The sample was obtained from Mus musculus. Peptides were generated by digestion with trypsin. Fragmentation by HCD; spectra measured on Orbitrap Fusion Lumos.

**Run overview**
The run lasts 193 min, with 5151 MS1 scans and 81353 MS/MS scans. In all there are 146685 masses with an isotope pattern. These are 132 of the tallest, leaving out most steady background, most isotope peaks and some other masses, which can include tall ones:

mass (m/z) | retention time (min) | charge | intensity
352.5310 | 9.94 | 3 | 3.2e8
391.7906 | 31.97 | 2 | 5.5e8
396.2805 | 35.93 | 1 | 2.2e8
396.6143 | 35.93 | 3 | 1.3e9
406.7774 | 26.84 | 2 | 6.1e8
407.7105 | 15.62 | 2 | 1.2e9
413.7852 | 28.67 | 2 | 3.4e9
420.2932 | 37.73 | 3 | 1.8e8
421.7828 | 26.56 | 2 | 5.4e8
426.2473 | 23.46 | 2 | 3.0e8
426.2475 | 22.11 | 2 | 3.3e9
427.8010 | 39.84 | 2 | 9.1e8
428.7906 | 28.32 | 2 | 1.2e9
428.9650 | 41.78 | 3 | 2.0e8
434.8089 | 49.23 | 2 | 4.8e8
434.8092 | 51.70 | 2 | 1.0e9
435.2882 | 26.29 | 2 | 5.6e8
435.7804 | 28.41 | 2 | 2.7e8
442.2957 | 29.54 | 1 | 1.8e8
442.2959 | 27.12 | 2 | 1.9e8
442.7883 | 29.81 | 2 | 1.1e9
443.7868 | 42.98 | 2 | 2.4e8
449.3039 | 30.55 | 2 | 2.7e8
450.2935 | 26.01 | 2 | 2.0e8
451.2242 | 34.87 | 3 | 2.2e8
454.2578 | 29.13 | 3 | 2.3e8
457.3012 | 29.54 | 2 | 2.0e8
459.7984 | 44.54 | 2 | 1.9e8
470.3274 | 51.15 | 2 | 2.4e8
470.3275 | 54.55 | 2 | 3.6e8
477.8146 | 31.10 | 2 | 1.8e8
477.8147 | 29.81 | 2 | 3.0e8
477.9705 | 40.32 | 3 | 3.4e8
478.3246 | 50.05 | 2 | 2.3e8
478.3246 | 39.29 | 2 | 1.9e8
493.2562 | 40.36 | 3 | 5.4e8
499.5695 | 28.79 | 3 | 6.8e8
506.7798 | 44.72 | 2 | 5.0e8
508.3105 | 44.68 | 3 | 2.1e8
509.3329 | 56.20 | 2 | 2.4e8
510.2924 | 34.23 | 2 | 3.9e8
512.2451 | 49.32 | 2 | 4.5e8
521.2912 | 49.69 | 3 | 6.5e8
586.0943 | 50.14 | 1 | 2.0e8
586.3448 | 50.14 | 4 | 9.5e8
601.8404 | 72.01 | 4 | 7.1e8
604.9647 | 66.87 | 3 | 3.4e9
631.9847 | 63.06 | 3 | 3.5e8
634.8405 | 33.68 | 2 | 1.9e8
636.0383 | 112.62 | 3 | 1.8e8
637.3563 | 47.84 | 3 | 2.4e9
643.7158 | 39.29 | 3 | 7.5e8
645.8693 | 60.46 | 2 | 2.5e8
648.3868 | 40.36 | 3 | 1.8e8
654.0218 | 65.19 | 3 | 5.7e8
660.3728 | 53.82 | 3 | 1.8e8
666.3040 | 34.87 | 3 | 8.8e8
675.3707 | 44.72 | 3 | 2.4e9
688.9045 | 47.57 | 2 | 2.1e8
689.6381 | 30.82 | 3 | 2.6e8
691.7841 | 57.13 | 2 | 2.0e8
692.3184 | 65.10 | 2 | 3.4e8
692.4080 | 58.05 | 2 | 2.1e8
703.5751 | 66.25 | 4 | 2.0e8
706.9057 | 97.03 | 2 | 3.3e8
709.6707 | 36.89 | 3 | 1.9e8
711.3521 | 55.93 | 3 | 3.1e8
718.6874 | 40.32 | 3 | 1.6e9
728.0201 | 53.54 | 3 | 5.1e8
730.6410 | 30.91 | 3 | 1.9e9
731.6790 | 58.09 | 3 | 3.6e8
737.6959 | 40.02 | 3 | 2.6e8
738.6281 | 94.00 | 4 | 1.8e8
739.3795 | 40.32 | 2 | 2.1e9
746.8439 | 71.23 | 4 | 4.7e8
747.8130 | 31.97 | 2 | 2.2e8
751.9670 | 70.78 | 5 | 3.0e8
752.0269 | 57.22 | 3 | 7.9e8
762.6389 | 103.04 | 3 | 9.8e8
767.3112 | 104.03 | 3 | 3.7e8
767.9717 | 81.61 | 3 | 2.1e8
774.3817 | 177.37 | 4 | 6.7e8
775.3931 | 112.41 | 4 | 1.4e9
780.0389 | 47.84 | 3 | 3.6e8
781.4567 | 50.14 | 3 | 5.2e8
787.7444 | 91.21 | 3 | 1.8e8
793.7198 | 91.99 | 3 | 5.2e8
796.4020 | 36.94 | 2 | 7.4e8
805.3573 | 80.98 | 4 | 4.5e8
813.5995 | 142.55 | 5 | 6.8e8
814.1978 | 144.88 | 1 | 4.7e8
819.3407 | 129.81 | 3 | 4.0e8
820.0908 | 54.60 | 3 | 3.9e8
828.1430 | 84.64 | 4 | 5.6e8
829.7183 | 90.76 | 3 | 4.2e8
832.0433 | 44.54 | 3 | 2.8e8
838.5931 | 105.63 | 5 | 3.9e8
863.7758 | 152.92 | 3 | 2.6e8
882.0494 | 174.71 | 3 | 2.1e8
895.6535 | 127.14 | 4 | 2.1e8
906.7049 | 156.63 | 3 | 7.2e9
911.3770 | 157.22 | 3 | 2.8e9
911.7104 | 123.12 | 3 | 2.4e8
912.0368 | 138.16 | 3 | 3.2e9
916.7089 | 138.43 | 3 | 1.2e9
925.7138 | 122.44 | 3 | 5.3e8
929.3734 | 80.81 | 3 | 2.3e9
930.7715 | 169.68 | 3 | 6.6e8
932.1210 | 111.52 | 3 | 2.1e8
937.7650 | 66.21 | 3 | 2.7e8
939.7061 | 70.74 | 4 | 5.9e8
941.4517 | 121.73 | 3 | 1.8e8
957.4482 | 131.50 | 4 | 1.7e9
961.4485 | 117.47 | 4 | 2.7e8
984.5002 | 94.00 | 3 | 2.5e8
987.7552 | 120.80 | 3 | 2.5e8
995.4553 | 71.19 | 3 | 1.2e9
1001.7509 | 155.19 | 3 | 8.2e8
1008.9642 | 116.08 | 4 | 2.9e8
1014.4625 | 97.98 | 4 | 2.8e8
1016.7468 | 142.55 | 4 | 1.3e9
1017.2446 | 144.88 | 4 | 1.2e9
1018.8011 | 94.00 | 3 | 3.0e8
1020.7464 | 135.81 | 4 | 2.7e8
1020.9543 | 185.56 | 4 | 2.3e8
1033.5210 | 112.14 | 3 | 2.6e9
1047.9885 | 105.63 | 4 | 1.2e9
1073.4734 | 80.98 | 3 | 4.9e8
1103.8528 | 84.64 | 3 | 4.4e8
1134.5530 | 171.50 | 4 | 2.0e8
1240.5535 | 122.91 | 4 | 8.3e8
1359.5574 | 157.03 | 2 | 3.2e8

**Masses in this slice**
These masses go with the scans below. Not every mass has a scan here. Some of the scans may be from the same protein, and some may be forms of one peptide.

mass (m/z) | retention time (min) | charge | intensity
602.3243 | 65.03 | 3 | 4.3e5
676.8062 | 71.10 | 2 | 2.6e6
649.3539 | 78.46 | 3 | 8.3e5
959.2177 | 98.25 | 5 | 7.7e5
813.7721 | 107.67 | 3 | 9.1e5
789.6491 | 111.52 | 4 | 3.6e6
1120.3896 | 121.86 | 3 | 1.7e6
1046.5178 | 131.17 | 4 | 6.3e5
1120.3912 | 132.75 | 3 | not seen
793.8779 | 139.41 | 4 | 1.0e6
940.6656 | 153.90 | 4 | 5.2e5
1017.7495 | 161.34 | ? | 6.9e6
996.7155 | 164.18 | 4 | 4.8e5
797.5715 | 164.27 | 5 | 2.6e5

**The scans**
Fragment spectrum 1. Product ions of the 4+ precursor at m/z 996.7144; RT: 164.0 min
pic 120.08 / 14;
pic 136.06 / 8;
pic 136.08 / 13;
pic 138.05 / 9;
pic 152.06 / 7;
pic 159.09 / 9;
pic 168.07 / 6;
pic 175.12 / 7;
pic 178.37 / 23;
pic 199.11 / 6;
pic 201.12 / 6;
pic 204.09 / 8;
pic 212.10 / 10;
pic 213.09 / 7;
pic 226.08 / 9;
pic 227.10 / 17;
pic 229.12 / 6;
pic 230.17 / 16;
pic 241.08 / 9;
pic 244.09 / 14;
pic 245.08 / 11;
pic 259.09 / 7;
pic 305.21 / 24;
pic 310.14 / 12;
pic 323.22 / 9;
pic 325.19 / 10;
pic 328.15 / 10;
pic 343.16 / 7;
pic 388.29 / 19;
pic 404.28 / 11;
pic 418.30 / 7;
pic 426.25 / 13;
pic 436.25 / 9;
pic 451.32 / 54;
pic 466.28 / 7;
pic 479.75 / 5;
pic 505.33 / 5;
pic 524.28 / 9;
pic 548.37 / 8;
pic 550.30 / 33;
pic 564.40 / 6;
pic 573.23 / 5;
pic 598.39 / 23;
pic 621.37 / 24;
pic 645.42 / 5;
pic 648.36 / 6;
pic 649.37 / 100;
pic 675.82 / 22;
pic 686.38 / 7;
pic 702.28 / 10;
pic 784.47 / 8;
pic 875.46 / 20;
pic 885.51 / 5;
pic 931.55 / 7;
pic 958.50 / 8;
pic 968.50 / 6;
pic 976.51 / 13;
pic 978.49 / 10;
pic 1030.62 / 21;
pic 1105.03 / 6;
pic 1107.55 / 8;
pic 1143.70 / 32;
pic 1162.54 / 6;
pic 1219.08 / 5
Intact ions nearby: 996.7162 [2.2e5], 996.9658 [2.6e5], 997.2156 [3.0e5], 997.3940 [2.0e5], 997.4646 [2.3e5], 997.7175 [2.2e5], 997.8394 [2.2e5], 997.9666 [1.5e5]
Peak identities: 120.08 = immonium F, 159.09 = immonium W, 199.11 = PE-CO internal, 201.12 = EV-CO internal, 226.08 = NE-H2O internal, 227.10 = PE internal, 229.12 = EV internal, 244.09 = NE internal, 245.08 = DE internal, 305.21 = whole tag, 310.14 = PET-H2O internal, 328.15 = PET internal, 343.16 = NEV internal, 436.25 = b1, 451.32 = y1, 550.30 = b2, 573.23 = PETMN internal, 598.39 = y2, 621.37 = a3, 649.37 = b3, 702.28 = PETMNE internal, 784.47 = y3, 875.46 = b5, 885.51 = y4, 958.50 = b6-H2O, 976.51 = b6, 1105.03 = y13-H3PO4²⁺, 1107.55 = b7, 1162.54 = y14-H3PO4²⁺, 1219.08 = y15-H3PO4²⁺
Likeliest peptide: (tmtpro)-MNVPETMNEVLDMS(ph)DDEGDK(tmtpro)C(cam)TWFK(tmtpro)
Confidence: secure
Protein: a variant or close relative of Ankyrin 3, epithelial (Ank3, S4R2S8)

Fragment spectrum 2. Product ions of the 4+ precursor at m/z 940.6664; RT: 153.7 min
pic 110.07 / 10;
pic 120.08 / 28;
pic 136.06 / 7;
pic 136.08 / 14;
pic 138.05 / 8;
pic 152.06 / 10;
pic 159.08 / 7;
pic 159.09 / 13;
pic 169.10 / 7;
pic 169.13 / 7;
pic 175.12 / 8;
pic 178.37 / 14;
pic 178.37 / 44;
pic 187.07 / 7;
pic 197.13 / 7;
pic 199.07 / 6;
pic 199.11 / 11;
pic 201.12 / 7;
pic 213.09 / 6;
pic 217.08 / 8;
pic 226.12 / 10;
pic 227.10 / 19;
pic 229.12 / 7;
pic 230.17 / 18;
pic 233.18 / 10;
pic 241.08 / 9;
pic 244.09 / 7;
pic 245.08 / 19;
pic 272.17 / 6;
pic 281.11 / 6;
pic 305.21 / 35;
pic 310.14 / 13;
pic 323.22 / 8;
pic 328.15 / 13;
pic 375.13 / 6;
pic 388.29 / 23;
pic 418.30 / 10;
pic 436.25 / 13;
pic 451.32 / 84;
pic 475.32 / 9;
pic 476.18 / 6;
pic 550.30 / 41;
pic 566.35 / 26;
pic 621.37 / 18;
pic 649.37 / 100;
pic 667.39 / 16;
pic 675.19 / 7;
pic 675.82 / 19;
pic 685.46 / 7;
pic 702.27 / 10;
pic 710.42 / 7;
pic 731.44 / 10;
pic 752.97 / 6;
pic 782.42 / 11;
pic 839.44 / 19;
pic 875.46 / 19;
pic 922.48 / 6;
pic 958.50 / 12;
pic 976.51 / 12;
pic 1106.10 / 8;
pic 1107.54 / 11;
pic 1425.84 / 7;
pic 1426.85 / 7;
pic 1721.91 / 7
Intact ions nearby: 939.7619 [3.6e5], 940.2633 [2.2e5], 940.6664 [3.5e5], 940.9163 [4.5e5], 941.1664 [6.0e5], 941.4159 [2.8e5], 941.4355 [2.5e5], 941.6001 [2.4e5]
Peak identities: 159.08 = EG-CO internal, 169.13 = VP-CO internal, 187.07 = EG internal, 197.13 = VP internal, 199.07 = DT-H2O internal, 199.11 = PE-CO internal, 201.12 = EV-CO internal, 217.08 = DT internal, 227.10 = PE internal, 229.12 = EV internal, 244.09 = NE internal, 245.08 = DE internal, 305.21 = whole tag, 310.14 = PET-H2O internal, 328.15 = PET internal, 375.13 = MNE internal, 436.25 = b1, 451.32 = y1, 476.18 = ETMN internal, 550.30 = b2, 566.35 = y2, 621.37 = a3, 649.37 = b3, 667.39 = y3, 702.27 = PETMNE internal, 782.42 = y4, 839.44 = y5, 875.46 = b5, 922.48 = y6-H3PO4, 958.50 = b6-H2O, 976.51 = b6, 1107.54 = b7
Likeliest peptide: (tmtpro)-MNVPETMNEVLDMSDDEGEDAIT(ph)GDTDK(tmtpro)
Confidence: uncertain
Alternatives: (tmtpro)-MNVPETMNEVLDMS(ph)DDEGEDAITGDTDK(tmtpro) - outside chance
These differ only in where the modification sits.
Protein: Ankyrin 3, epithelial (Ank3, S4R2S8)

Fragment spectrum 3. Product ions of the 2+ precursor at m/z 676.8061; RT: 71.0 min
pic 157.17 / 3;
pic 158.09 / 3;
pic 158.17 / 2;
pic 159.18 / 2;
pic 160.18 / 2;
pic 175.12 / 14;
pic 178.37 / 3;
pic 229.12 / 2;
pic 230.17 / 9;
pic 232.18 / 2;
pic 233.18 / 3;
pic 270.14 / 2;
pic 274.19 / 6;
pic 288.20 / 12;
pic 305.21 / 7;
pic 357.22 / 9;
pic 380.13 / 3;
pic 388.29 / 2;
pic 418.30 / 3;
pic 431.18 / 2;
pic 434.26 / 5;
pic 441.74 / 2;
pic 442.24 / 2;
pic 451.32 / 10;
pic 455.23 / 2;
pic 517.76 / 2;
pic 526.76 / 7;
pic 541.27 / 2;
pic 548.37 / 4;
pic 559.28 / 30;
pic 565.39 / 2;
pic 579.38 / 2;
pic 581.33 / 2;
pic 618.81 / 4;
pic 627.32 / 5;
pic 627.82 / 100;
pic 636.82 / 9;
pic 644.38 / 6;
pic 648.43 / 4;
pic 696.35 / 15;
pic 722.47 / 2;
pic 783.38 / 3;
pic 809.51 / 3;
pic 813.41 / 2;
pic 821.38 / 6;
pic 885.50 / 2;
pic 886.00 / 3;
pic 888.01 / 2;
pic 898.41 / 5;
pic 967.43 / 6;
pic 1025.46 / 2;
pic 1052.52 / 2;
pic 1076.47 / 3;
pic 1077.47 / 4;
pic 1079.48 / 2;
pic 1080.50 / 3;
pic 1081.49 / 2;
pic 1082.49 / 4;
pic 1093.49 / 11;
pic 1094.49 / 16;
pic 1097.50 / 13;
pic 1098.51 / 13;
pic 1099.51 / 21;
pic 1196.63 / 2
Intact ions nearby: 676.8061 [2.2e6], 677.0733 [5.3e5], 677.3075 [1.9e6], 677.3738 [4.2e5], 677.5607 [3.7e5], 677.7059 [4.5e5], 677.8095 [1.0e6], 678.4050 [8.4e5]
Peak identities: 158.09 = y1-NH3, 175.12 = y1, 288.20 = y2, 305.21 = whole tag, 357.22 = y3-H3PO4, 434.26 = b1, 559.28 = y5-H3PO4, 581.33 = b2, 627.82 = prec-H3PO4²⁺, 696.35 = b3, 783.38 = b4, 821.38 = y7-H3PO4, 898.41 = b5, 967.43 = b6-H3PO4
Likeliest peptide: (tmtpro)-EFDSDS(ph)LR
Confidence: secure
Protein: Ankyrin 3, epithelial (Ank3, S4R2S8)

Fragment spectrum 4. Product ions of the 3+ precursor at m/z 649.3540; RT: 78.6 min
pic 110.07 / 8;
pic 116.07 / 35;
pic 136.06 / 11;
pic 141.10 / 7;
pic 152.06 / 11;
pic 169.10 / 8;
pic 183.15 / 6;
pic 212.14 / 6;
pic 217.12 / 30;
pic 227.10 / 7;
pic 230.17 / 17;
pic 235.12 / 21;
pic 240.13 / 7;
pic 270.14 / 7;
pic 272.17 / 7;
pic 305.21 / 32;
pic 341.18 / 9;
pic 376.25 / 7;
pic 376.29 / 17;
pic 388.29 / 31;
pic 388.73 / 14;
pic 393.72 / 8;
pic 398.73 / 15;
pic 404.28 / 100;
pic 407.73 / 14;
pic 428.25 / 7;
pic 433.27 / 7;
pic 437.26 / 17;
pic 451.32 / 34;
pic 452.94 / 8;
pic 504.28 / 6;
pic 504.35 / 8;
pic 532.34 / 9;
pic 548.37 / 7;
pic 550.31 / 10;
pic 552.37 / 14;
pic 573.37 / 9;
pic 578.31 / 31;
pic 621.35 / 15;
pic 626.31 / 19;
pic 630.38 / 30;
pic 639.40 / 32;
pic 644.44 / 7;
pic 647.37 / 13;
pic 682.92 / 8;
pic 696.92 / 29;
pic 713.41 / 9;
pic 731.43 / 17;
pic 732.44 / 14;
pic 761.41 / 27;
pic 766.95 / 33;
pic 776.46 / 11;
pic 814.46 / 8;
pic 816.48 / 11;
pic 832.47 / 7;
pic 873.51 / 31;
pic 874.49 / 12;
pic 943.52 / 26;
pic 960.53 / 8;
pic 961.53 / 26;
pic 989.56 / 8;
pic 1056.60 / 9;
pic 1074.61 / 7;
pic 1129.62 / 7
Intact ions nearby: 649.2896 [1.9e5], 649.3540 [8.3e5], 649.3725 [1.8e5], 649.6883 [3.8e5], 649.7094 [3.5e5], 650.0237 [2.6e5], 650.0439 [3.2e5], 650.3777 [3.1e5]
Peak identities: 116.07 = y1, 217.12 = y2, 305.21 = whole tag, 376.29 = a1, 404.28 = b1, 630.38 = b3, 696.92 = b7²⁺, 713.41 = b4-H2O, 731.43 = b4, 732.44 = b8²⁺, 766.95 = b9-H3PO4²⁺, 814.46 = b5-H2O, 816.48 = b10-H3PO4²⁺, 832.47 = b5, 960.53 = b6, 989.56 = PETTQK(tmtpro) internal
Likeliest peptide: (tmtpro)-VPETTQK(tmtpro)AS(ph)VTP
Confidence: secure
Protein: GTP:AMP phosphotransferase AK3, mitochondrial (Ak3, Q9WTP7)

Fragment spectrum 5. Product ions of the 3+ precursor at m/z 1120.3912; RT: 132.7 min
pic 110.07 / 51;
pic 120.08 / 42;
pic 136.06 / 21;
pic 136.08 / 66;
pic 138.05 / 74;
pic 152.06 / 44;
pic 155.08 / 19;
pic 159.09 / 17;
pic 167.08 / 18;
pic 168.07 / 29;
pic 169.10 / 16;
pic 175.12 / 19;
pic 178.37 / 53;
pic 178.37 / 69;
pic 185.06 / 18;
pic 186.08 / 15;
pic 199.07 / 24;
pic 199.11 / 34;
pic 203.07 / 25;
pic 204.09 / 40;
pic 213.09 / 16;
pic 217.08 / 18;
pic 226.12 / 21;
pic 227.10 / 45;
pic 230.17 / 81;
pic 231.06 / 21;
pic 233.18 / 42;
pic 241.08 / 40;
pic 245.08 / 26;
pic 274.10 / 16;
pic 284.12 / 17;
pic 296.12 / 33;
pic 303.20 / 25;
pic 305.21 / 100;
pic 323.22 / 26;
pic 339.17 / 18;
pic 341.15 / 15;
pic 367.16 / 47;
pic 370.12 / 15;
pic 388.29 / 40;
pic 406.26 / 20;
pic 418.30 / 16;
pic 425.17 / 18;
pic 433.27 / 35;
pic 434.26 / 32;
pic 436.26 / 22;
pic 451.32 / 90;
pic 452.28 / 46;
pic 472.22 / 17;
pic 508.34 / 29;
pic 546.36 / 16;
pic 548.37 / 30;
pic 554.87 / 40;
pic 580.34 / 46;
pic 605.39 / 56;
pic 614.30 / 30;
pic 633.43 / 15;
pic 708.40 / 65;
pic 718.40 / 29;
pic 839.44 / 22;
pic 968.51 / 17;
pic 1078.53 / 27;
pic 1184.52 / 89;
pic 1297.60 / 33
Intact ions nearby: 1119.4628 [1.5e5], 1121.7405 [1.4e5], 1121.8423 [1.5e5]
Peak identities: 120.08 = immonium F, 203.07 = y2-H2O, 305.21 = whole tag, 452.28 = b1, 580.34 = b2, 708.40 = b3, 839.44 = b4, 1184.52 = b7, 1297.60 = b8
Likeliest peptide: (tmtpro)-FQQMDDDLPES(ph)APES(ph)EGES(ph)EEEDDS
Confidence: uncertain
Alternatives: (tmtpro)-FQQMDDDLPESAPES(ph)EGES(ph)EEEDDS(ph) - outside chance; (tmtpro)-FQQMDDDLPES(ph)APESEGES(ph)EEEDDS(ph) - outside chance; (tmtpro)-FQQMDDDLPES(ph)APES(ph)EGESEEEDDS(ph) - outside chance
These differ only in where the modification sits.
Protein: mRNA turnover protein 4 homolog (Mrto4, Q9D0I8), if the peptide is right

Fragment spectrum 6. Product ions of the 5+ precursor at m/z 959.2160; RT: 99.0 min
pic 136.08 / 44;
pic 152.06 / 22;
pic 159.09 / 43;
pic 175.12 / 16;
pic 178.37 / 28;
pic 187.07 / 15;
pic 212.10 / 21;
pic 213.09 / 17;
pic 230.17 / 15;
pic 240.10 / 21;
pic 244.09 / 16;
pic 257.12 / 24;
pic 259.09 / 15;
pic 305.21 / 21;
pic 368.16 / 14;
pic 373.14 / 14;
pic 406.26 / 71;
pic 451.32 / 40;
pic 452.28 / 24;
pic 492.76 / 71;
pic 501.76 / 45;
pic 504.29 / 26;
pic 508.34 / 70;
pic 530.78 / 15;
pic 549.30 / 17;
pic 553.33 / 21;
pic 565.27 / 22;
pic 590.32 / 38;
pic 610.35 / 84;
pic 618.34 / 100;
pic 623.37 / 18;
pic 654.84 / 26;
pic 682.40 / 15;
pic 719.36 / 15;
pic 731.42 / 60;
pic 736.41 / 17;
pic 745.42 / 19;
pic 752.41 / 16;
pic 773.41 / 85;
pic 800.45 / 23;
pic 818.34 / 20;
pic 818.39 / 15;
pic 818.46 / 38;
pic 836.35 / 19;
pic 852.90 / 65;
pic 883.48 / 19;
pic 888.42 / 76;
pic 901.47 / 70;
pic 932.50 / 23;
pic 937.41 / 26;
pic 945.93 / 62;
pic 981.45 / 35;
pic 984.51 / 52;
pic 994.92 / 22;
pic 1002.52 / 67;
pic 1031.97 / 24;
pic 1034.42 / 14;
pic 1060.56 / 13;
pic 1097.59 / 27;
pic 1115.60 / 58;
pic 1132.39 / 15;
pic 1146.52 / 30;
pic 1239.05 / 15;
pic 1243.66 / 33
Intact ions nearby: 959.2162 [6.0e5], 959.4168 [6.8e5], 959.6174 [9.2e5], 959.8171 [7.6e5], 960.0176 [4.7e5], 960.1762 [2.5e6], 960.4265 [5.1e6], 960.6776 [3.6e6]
Peak identities: 136.08 = immonium Y, 187.07 = EG internal, 244.09 = GEG internal, 257.12 = QQ internal, 259.09 = EE internal, 305.21 = whole tag, 373.14 = EGEG internal, 451.32 = y1, 452.28 = b1, 504.29 = y6²⁺, 508.34 = y2, 553.33 = b2, 590.32 = y8²⁺, 610.35 = b3, 623.37 = y3, 654.84 = y9²⁺, 719.36 = y10²⁺, 745.42 = a4, 752.41 = y4, 773.41 = b4, 818.39 = y12-H3PO4²⁺, 901.47 = b5, 937.41 = y14-H3PO4²⁺, 984.51 = b6-H2O, 994.92 = y15-H3PO4²⁺, 1002.52 = b6, 1097.59 = b7-H2O, 1115.60 = b7, 1243.66 = b8
Likeliest peptide: (tmtpro)-FTGYQTIQQQSSSETEGEGGNTADAS(ph)S(ph)EEEGDRVEDGK(tmtpro)
Confidence: favoured
Protein: Hepatoma-derived growth factor-related protein 3 (Hdgfl3, Q9JMG7), if the peptide is right

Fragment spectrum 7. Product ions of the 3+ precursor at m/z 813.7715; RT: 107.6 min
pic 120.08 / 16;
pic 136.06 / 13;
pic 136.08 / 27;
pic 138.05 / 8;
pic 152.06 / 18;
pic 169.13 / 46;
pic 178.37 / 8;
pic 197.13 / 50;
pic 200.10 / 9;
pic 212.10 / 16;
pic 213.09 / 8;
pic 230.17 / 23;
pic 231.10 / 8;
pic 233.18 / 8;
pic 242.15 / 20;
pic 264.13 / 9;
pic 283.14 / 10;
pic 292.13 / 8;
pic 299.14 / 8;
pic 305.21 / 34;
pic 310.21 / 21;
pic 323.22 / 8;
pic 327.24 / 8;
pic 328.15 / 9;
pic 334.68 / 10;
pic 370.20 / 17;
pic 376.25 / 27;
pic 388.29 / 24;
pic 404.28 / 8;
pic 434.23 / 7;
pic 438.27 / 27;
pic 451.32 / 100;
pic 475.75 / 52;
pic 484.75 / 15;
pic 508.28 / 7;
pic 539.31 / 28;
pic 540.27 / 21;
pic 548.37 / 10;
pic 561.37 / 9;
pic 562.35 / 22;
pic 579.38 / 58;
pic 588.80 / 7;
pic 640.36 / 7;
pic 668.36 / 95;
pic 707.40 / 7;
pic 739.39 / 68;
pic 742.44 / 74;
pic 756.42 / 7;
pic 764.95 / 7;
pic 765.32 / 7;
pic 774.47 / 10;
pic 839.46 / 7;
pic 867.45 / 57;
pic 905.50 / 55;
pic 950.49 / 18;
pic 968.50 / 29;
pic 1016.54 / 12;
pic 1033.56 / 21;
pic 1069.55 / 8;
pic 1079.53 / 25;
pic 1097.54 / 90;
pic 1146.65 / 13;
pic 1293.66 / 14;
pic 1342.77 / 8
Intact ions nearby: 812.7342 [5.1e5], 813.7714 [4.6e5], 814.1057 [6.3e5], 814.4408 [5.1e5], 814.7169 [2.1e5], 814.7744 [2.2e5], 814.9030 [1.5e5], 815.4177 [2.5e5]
Peak identities: 136.08 = immonium Y, 169.13 = PV-CO internal, 197.13 = PV internal, 200.10 = AQ internal, 213.09 = TE-H2O internal, 231.10 = TE internal, 242.15 = LQ internal, 264.13 = QY-CO internal, 292.13 = QY internal, 305.21 = whole tag, 310.21 = PVL internal, 328.15 = TEP internal, 376.25 = b1, 438.27 = PVLQ internal, 451.32 = y1, 539.31 = b2, 561.37 = y2-H2O, 562.35 = y2-NH3, 579.38 = y2, 640.36 = a3, 668.36 = b3, 739.39 = b4, 742.44 = y3, 839.46 = a5, 867.45 = b5, 905.50 = y4, 950.49 = b6-H2O, 968.50 = b6, 1016.54 = y5-NH3, 1033.56 = y5, 1069.55 = a7, 1079.53 = b7-H2O, 1097.54 = b7, 1146.65 = y6, 1293.66 = b9, 1342.77 = y8
Likeliest peptide: (tmtpro)-AYEAQTEPVLQYYQK(tmtpro)
Confidence: secure
Protein: GTP:AMP phosphotransferase AK3, mitochondrial (Ak3, Q9WTP7)

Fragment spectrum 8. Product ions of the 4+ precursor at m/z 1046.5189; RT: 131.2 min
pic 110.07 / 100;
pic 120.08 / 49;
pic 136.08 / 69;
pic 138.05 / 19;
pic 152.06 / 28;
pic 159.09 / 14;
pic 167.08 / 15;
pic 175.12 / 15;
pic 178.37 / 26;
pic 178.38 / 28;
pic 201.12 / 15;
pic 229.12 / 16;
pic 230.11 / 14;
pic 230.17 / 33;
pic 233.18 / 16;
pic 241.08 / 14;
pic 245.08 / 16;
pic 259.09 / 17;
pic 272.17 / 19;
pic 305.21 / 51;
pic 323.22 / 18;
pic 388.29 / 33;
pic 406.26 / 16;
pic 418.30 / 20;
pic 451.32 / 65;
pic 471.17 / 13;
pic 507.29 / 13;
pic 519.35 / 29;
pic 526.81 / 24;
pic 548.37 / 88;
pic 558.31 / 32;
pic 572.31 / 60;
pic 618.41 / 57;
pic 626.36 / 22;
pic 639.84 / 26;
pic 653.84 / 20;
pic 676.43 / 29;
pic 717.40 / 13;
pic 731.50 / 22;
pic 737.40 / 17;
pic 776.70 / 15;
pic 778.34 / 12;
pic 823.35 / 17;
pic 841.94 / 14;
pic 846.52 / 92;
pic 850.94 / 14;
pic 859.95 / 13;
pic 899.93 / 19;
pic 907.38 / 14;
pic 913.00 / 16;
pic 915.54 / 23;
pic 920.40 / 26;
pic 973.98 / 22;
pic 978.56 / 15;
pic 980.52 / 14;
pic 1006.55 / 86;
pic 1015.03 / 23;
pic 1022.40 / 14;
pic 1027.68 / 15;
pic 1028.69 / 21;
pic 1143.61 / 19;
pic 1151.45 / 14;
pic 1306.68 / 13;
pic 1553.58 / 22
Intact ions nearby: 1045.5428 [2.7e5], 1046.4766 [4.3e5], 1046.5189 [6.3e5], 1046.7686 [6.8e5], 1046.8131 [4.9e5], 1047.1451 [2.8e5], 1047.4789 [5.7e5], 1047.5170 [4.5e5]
Peak identities: 120.08 = immonium F, 136.08 = immonium Y, 305.21 = whole tag, 451.32 = y1, 548.37 = y2, 676.43 = y3, 737.40 = b7-H3PO4²⁺, 859.95 = b10-H3PO4²⁺, 899.93 = b10-H2O²⁺, 980.52 = b12-H3PO4²⁺, 1306.68 = y22²⁺
Likeliest peptide: (tmtpro)-K(tmtpro)S(ph)FEFEDASSLQSLYPSSPTENGTESQPK(tmtpro)
Confidence: uncertain
Alternatives: (tmtpro)-K(tmtpro)SFEFEDAS(ph)SLQSLYPSSPTENGTESQPK(tmtpro) - outside chance; (tmtpro)-K(tmtpro)SFEFEDASS(ph)LQSLYPSSPTENGTESQPK(tmtpro) - outside chance
These differ only in where the modification sits.
Protein: DENN domain-containing protein 2B (Dennd2b, Q924W7), if the peptide is right

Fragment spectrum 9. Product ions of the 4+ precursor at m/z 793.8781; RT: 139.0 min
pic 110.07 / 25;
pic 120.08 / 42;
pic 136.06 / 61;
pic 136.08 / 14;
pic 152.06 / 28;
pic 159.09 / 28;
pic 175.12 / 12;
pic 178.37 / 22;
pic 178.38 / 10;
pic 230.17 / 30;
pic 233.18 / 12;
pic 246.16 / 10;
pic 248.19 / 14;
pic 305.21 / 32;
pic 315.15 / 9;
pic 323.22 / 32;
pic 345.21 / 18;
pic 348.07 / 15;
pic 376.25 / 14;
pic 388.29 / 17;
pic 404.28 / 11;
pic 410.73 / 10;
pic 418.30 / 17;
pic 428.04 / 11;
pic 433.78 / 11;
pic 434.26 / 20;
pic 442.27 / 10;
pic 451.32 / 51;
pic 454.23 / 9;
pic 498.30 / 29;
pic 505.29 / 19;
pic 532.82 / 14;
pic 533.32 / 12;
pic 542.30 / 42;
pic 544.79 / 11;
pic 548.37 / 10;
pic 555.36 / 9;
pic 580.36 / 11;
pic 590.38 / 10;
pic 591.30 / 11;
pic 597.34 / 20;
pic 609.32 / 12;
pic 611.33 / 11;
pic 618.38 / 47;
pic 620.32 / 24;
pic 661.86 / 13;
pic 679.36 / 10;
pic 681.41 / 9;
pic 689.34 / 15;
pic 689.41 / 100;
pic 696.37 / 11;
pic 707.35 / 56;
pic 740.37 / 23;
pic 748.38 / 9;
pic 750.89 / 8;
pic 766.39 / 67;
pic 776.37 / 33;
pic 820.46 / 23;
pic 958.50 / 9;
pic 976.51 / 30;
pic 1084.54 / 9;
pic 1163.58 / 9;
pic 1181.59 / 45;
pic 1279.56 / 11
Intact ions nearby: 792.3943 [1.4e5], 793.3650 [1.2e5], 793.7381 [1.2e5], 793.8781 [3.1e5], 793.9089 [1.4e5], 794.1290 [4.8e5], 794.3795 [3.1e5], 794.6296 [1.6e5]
Peak identities: 159.09 = immonium W, 175.12 = y1, 246.16 = y2, 305.21 = whole tag, 315.15 = AGW internal, 376.25 = b1, 505.29 = b2, 542.30 = y5, 590.38 = a3, 591.30 = y12-H3PO4²⁺, 611.33 = y6-H3PO4, 618.38 = b3, 689.41 = b4, 740.37 = y7-H3PO4, 820.46 = b5, 976.51 = b7-H2O, 1084.54 = y11-H3PO4, 1181.59 = y12-H3PO4, 1279.56 = y12
Likeliest peptide: (tmtpro)-AELAMSSLAGWQNETPSGSLES(ph)PAQAR
Confidence: favoured
Alternatives: (tmtpro)-AELAMSSLAGWQNETPS(ph)GSLESPAQAR - outside chance
These differ only in where the modification sits.
Protein: Ankyrin 3, epithelial (Ank3, S4R2S8)

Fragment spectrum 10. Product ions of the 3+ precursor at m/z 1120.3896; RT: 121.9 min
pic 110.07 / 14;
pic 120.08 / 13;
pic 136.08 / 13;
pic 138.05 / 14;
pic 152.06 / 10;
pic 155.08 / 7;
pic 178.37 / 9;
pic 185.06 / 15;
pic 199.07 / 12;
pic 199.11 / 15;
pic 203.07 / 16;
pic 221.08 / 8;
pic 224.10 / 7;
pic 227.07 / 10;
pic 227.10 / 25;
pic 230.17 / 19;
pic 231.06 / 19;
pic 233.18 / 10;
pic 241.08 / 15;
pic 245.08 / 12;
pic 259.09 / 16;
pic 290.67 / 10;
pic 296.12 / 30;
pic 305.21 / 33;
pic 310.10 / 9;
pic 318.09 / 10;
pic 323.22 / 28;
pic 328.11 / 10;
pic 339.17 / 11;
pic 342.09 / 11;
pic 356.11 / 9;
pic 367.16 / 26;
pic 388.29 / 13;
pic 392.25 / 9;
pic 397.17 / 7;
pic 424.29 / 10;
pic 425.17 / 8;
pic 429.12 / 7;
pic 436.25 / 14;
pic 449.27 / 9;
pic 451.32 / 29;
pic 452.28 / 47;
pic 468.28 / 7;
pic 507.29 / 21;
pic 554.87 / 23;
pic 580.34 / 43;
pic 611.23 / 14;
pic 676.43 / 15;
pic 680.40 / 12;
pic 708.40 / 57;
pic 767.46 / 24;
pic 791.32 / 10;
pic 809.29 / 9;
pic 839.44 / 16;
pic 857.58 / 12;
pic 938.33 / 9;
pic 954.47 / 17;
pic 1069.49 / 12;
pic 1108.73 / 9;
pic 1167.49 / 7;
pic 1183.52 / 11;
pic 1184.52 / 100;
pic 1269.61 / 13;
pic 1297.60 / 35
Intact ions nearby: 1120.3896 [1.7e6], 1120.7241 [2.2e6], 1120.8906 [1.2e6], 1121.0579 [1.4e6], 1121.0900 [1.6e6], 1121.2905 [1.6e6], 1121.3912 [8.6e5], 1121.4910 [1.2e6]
Peak identities: 120.08 = immonium F, 203.07 = y2-H2O, 221.08 = y2, 305.21 = whole tag, 318.09 = y3-H2O, 424.29 = a1, 452.28 = b1, 580.34 = b2, 680.40 = a3, 708.40 = b3, 839.44 = b4, 954.47 = b5, 1069.49 = b6, 1167.49 = b7-NH3, 1184.52 = b7, 1269.61 = a8, 1297.60 = b8
Likeliest peptide: (tmtpro)-FQQMDDDLPES(ph)APES(ph)EGES(ph)EEEDDS
Confidence: uncertain
Alternatives: (tmtpro)-FQQMDDDLPESAPES(ph)EGES(ph)EEEDDS(ph) - outside chance; (tmtpro)-FQQMDDDLPES(ph)APESEGES(ph)EEEDDS(ph) - outside chance; (tmtpro)-FQQMDDDLPES(ph)APES(ph)EGESEEEDDS(ph) - outside chance
These differ only in where the modification sits.
Protein: mRNA turnover protein 4 homolog (Mrto4, Q9D0I8), if the peptide is right

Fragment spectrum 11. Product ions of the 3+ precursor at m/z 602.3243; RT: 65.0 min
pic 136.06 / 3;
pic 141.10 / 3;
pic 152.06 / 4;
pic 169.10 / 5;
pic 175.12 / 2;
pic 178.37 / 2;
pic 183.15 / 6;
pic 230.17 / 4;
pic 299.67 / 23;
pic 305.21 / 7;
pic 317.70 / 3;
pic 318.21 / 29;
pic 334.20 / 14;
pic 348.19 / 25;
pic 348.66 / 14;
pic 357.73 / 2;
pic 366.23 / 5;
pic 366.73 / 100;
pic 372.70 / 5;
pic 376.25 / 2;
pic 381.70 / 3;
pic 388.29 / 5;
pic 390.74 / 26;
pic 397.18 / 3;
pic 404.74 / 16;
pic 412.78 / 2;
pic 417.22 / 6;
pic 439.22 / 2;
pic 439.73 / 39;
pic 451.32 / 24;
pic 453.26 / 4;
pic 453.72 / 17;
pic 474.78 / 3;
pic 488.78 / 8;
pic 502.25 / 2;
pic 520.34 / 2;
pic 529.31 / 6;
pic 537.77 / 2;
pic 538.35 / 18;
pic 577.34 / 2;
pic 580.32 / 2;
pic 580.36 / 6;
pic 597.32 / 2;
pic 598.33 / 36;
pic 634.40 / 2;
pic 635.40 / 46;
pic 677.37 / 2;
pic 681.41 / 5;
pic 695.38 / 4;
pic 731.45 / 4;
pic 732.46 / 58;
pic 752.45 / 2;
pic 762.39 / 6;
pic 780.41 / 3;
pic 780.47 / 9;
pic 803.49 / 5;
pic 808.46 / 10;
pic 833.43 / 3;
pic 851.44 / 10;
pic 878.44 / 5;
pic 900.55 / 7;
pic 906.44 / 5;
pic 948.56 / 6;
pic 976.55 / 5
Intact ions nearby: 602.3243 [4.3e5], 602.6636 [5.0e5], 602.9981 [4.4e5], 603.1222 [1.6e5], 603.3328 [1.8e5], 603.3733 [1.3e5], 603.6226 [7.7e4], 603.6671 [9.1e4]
Peak identities: 305.21 = whole tag, 376.25 = b1, 451.32 = y1, 580.36 = y2, 681.41 = y3, 752.45 = y4, 762.39 = b5-H2O, 780.41 = b5, 833.43 = b6-H2O, 851.44 = b6
Likeliest peptide: (tmtpro)-ATESSAMAATEK(tmtpro)
Confidence: probable
Protein: NADH dehydrogenase [ubiquinone] 1 alpha subcomplex subunit 7 (Ndufa7, A0A068BGR9)

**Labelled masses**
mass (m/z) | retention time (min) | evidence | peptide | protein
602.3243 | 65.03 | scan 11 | (tmtpro)-ATESSAMAATEK(tmtpro) | Ndufa7
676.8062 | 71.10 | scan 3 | (tmtpro)-EFDSDS(ph)LR | Ank3
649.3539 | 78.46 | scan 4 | (tmtpro)-VPETTQK(tmtpro)AS(ph)VTP | Ak3
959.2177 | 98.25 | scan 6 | (tmtpro)-FTGYQTIQQQSSSETEGEGGNTADAS(ph)S(ph)EEEGDRVEDGK(tmtpro) (uncertain) | Hdgfl3, if the peptide is right
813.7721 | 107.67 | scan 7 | (tmtpro)-AYEAQTEPVLQYYQK(tmtpro) | Ak3
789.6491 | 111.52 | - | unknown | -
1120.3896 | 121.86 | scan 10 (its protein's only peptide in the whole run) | (tmtpro)-FQQMDDDLPES(ph)APES(ph)EGES(ph)EEEDDS (uncertain) | Mrto4, if the peptide is right (rests on one peptide)
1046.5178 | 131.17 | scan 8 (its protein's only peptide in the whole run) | (tmtpro)-K(tmtpro)S(ph)FEFEDASSLQSLYPSSPTENGTESQPK(tmtpro) (only a guess) | Dennd2b, if the peptide is right (rests on one peptide)
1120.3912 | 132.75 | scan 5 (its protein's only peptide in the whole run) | (tmtpro)-FQQMDDDLPES(ph)APES(ph)EGES(ph)EEEDDS (only a guess) | Mrto4, if the peptide is right (rests on one peptide)
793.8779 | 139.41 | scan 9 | (tmtpro)-AELAMSSLAGWQNETPSGSLES(ph)PAQAR (site uncertain) | Ank3
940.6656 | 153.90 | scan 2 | (tmtpro)-MNVPETMNEVLDMSDDEGEDAIT(ph)GDTDK(tmtpro) (site uncertain) | Ank3
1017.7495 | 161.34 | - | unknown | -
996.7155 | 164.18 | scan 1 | (tmtpro)-MNVPETMNEVLDMS(ph)DDEGDK(tmtpro)C(cam)TWFK(tmtpro) | a variant or close relative of Ank3
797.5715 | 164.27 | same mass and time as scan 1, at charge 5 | (tmtpro)-MNVPETMNEVLDMS(ph)DDEGDK(tmtpro)C(cam)TWFK(tmtpro) | a variant or close relative of Ank3

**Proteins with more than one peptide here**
- Scans 1, 2, 3 and 9: 4 peptides of Ankyrin 3, epithelial (Ank3, S4R2S8) or of its close relatives.
- Scans 4 and 7: 2 peptides of GTP:AMP phosphotransferase AK3, mitochondrial (Ak3, Q9WTP7). These scans cover residues 175-189 and 216-227 of its 227 residues.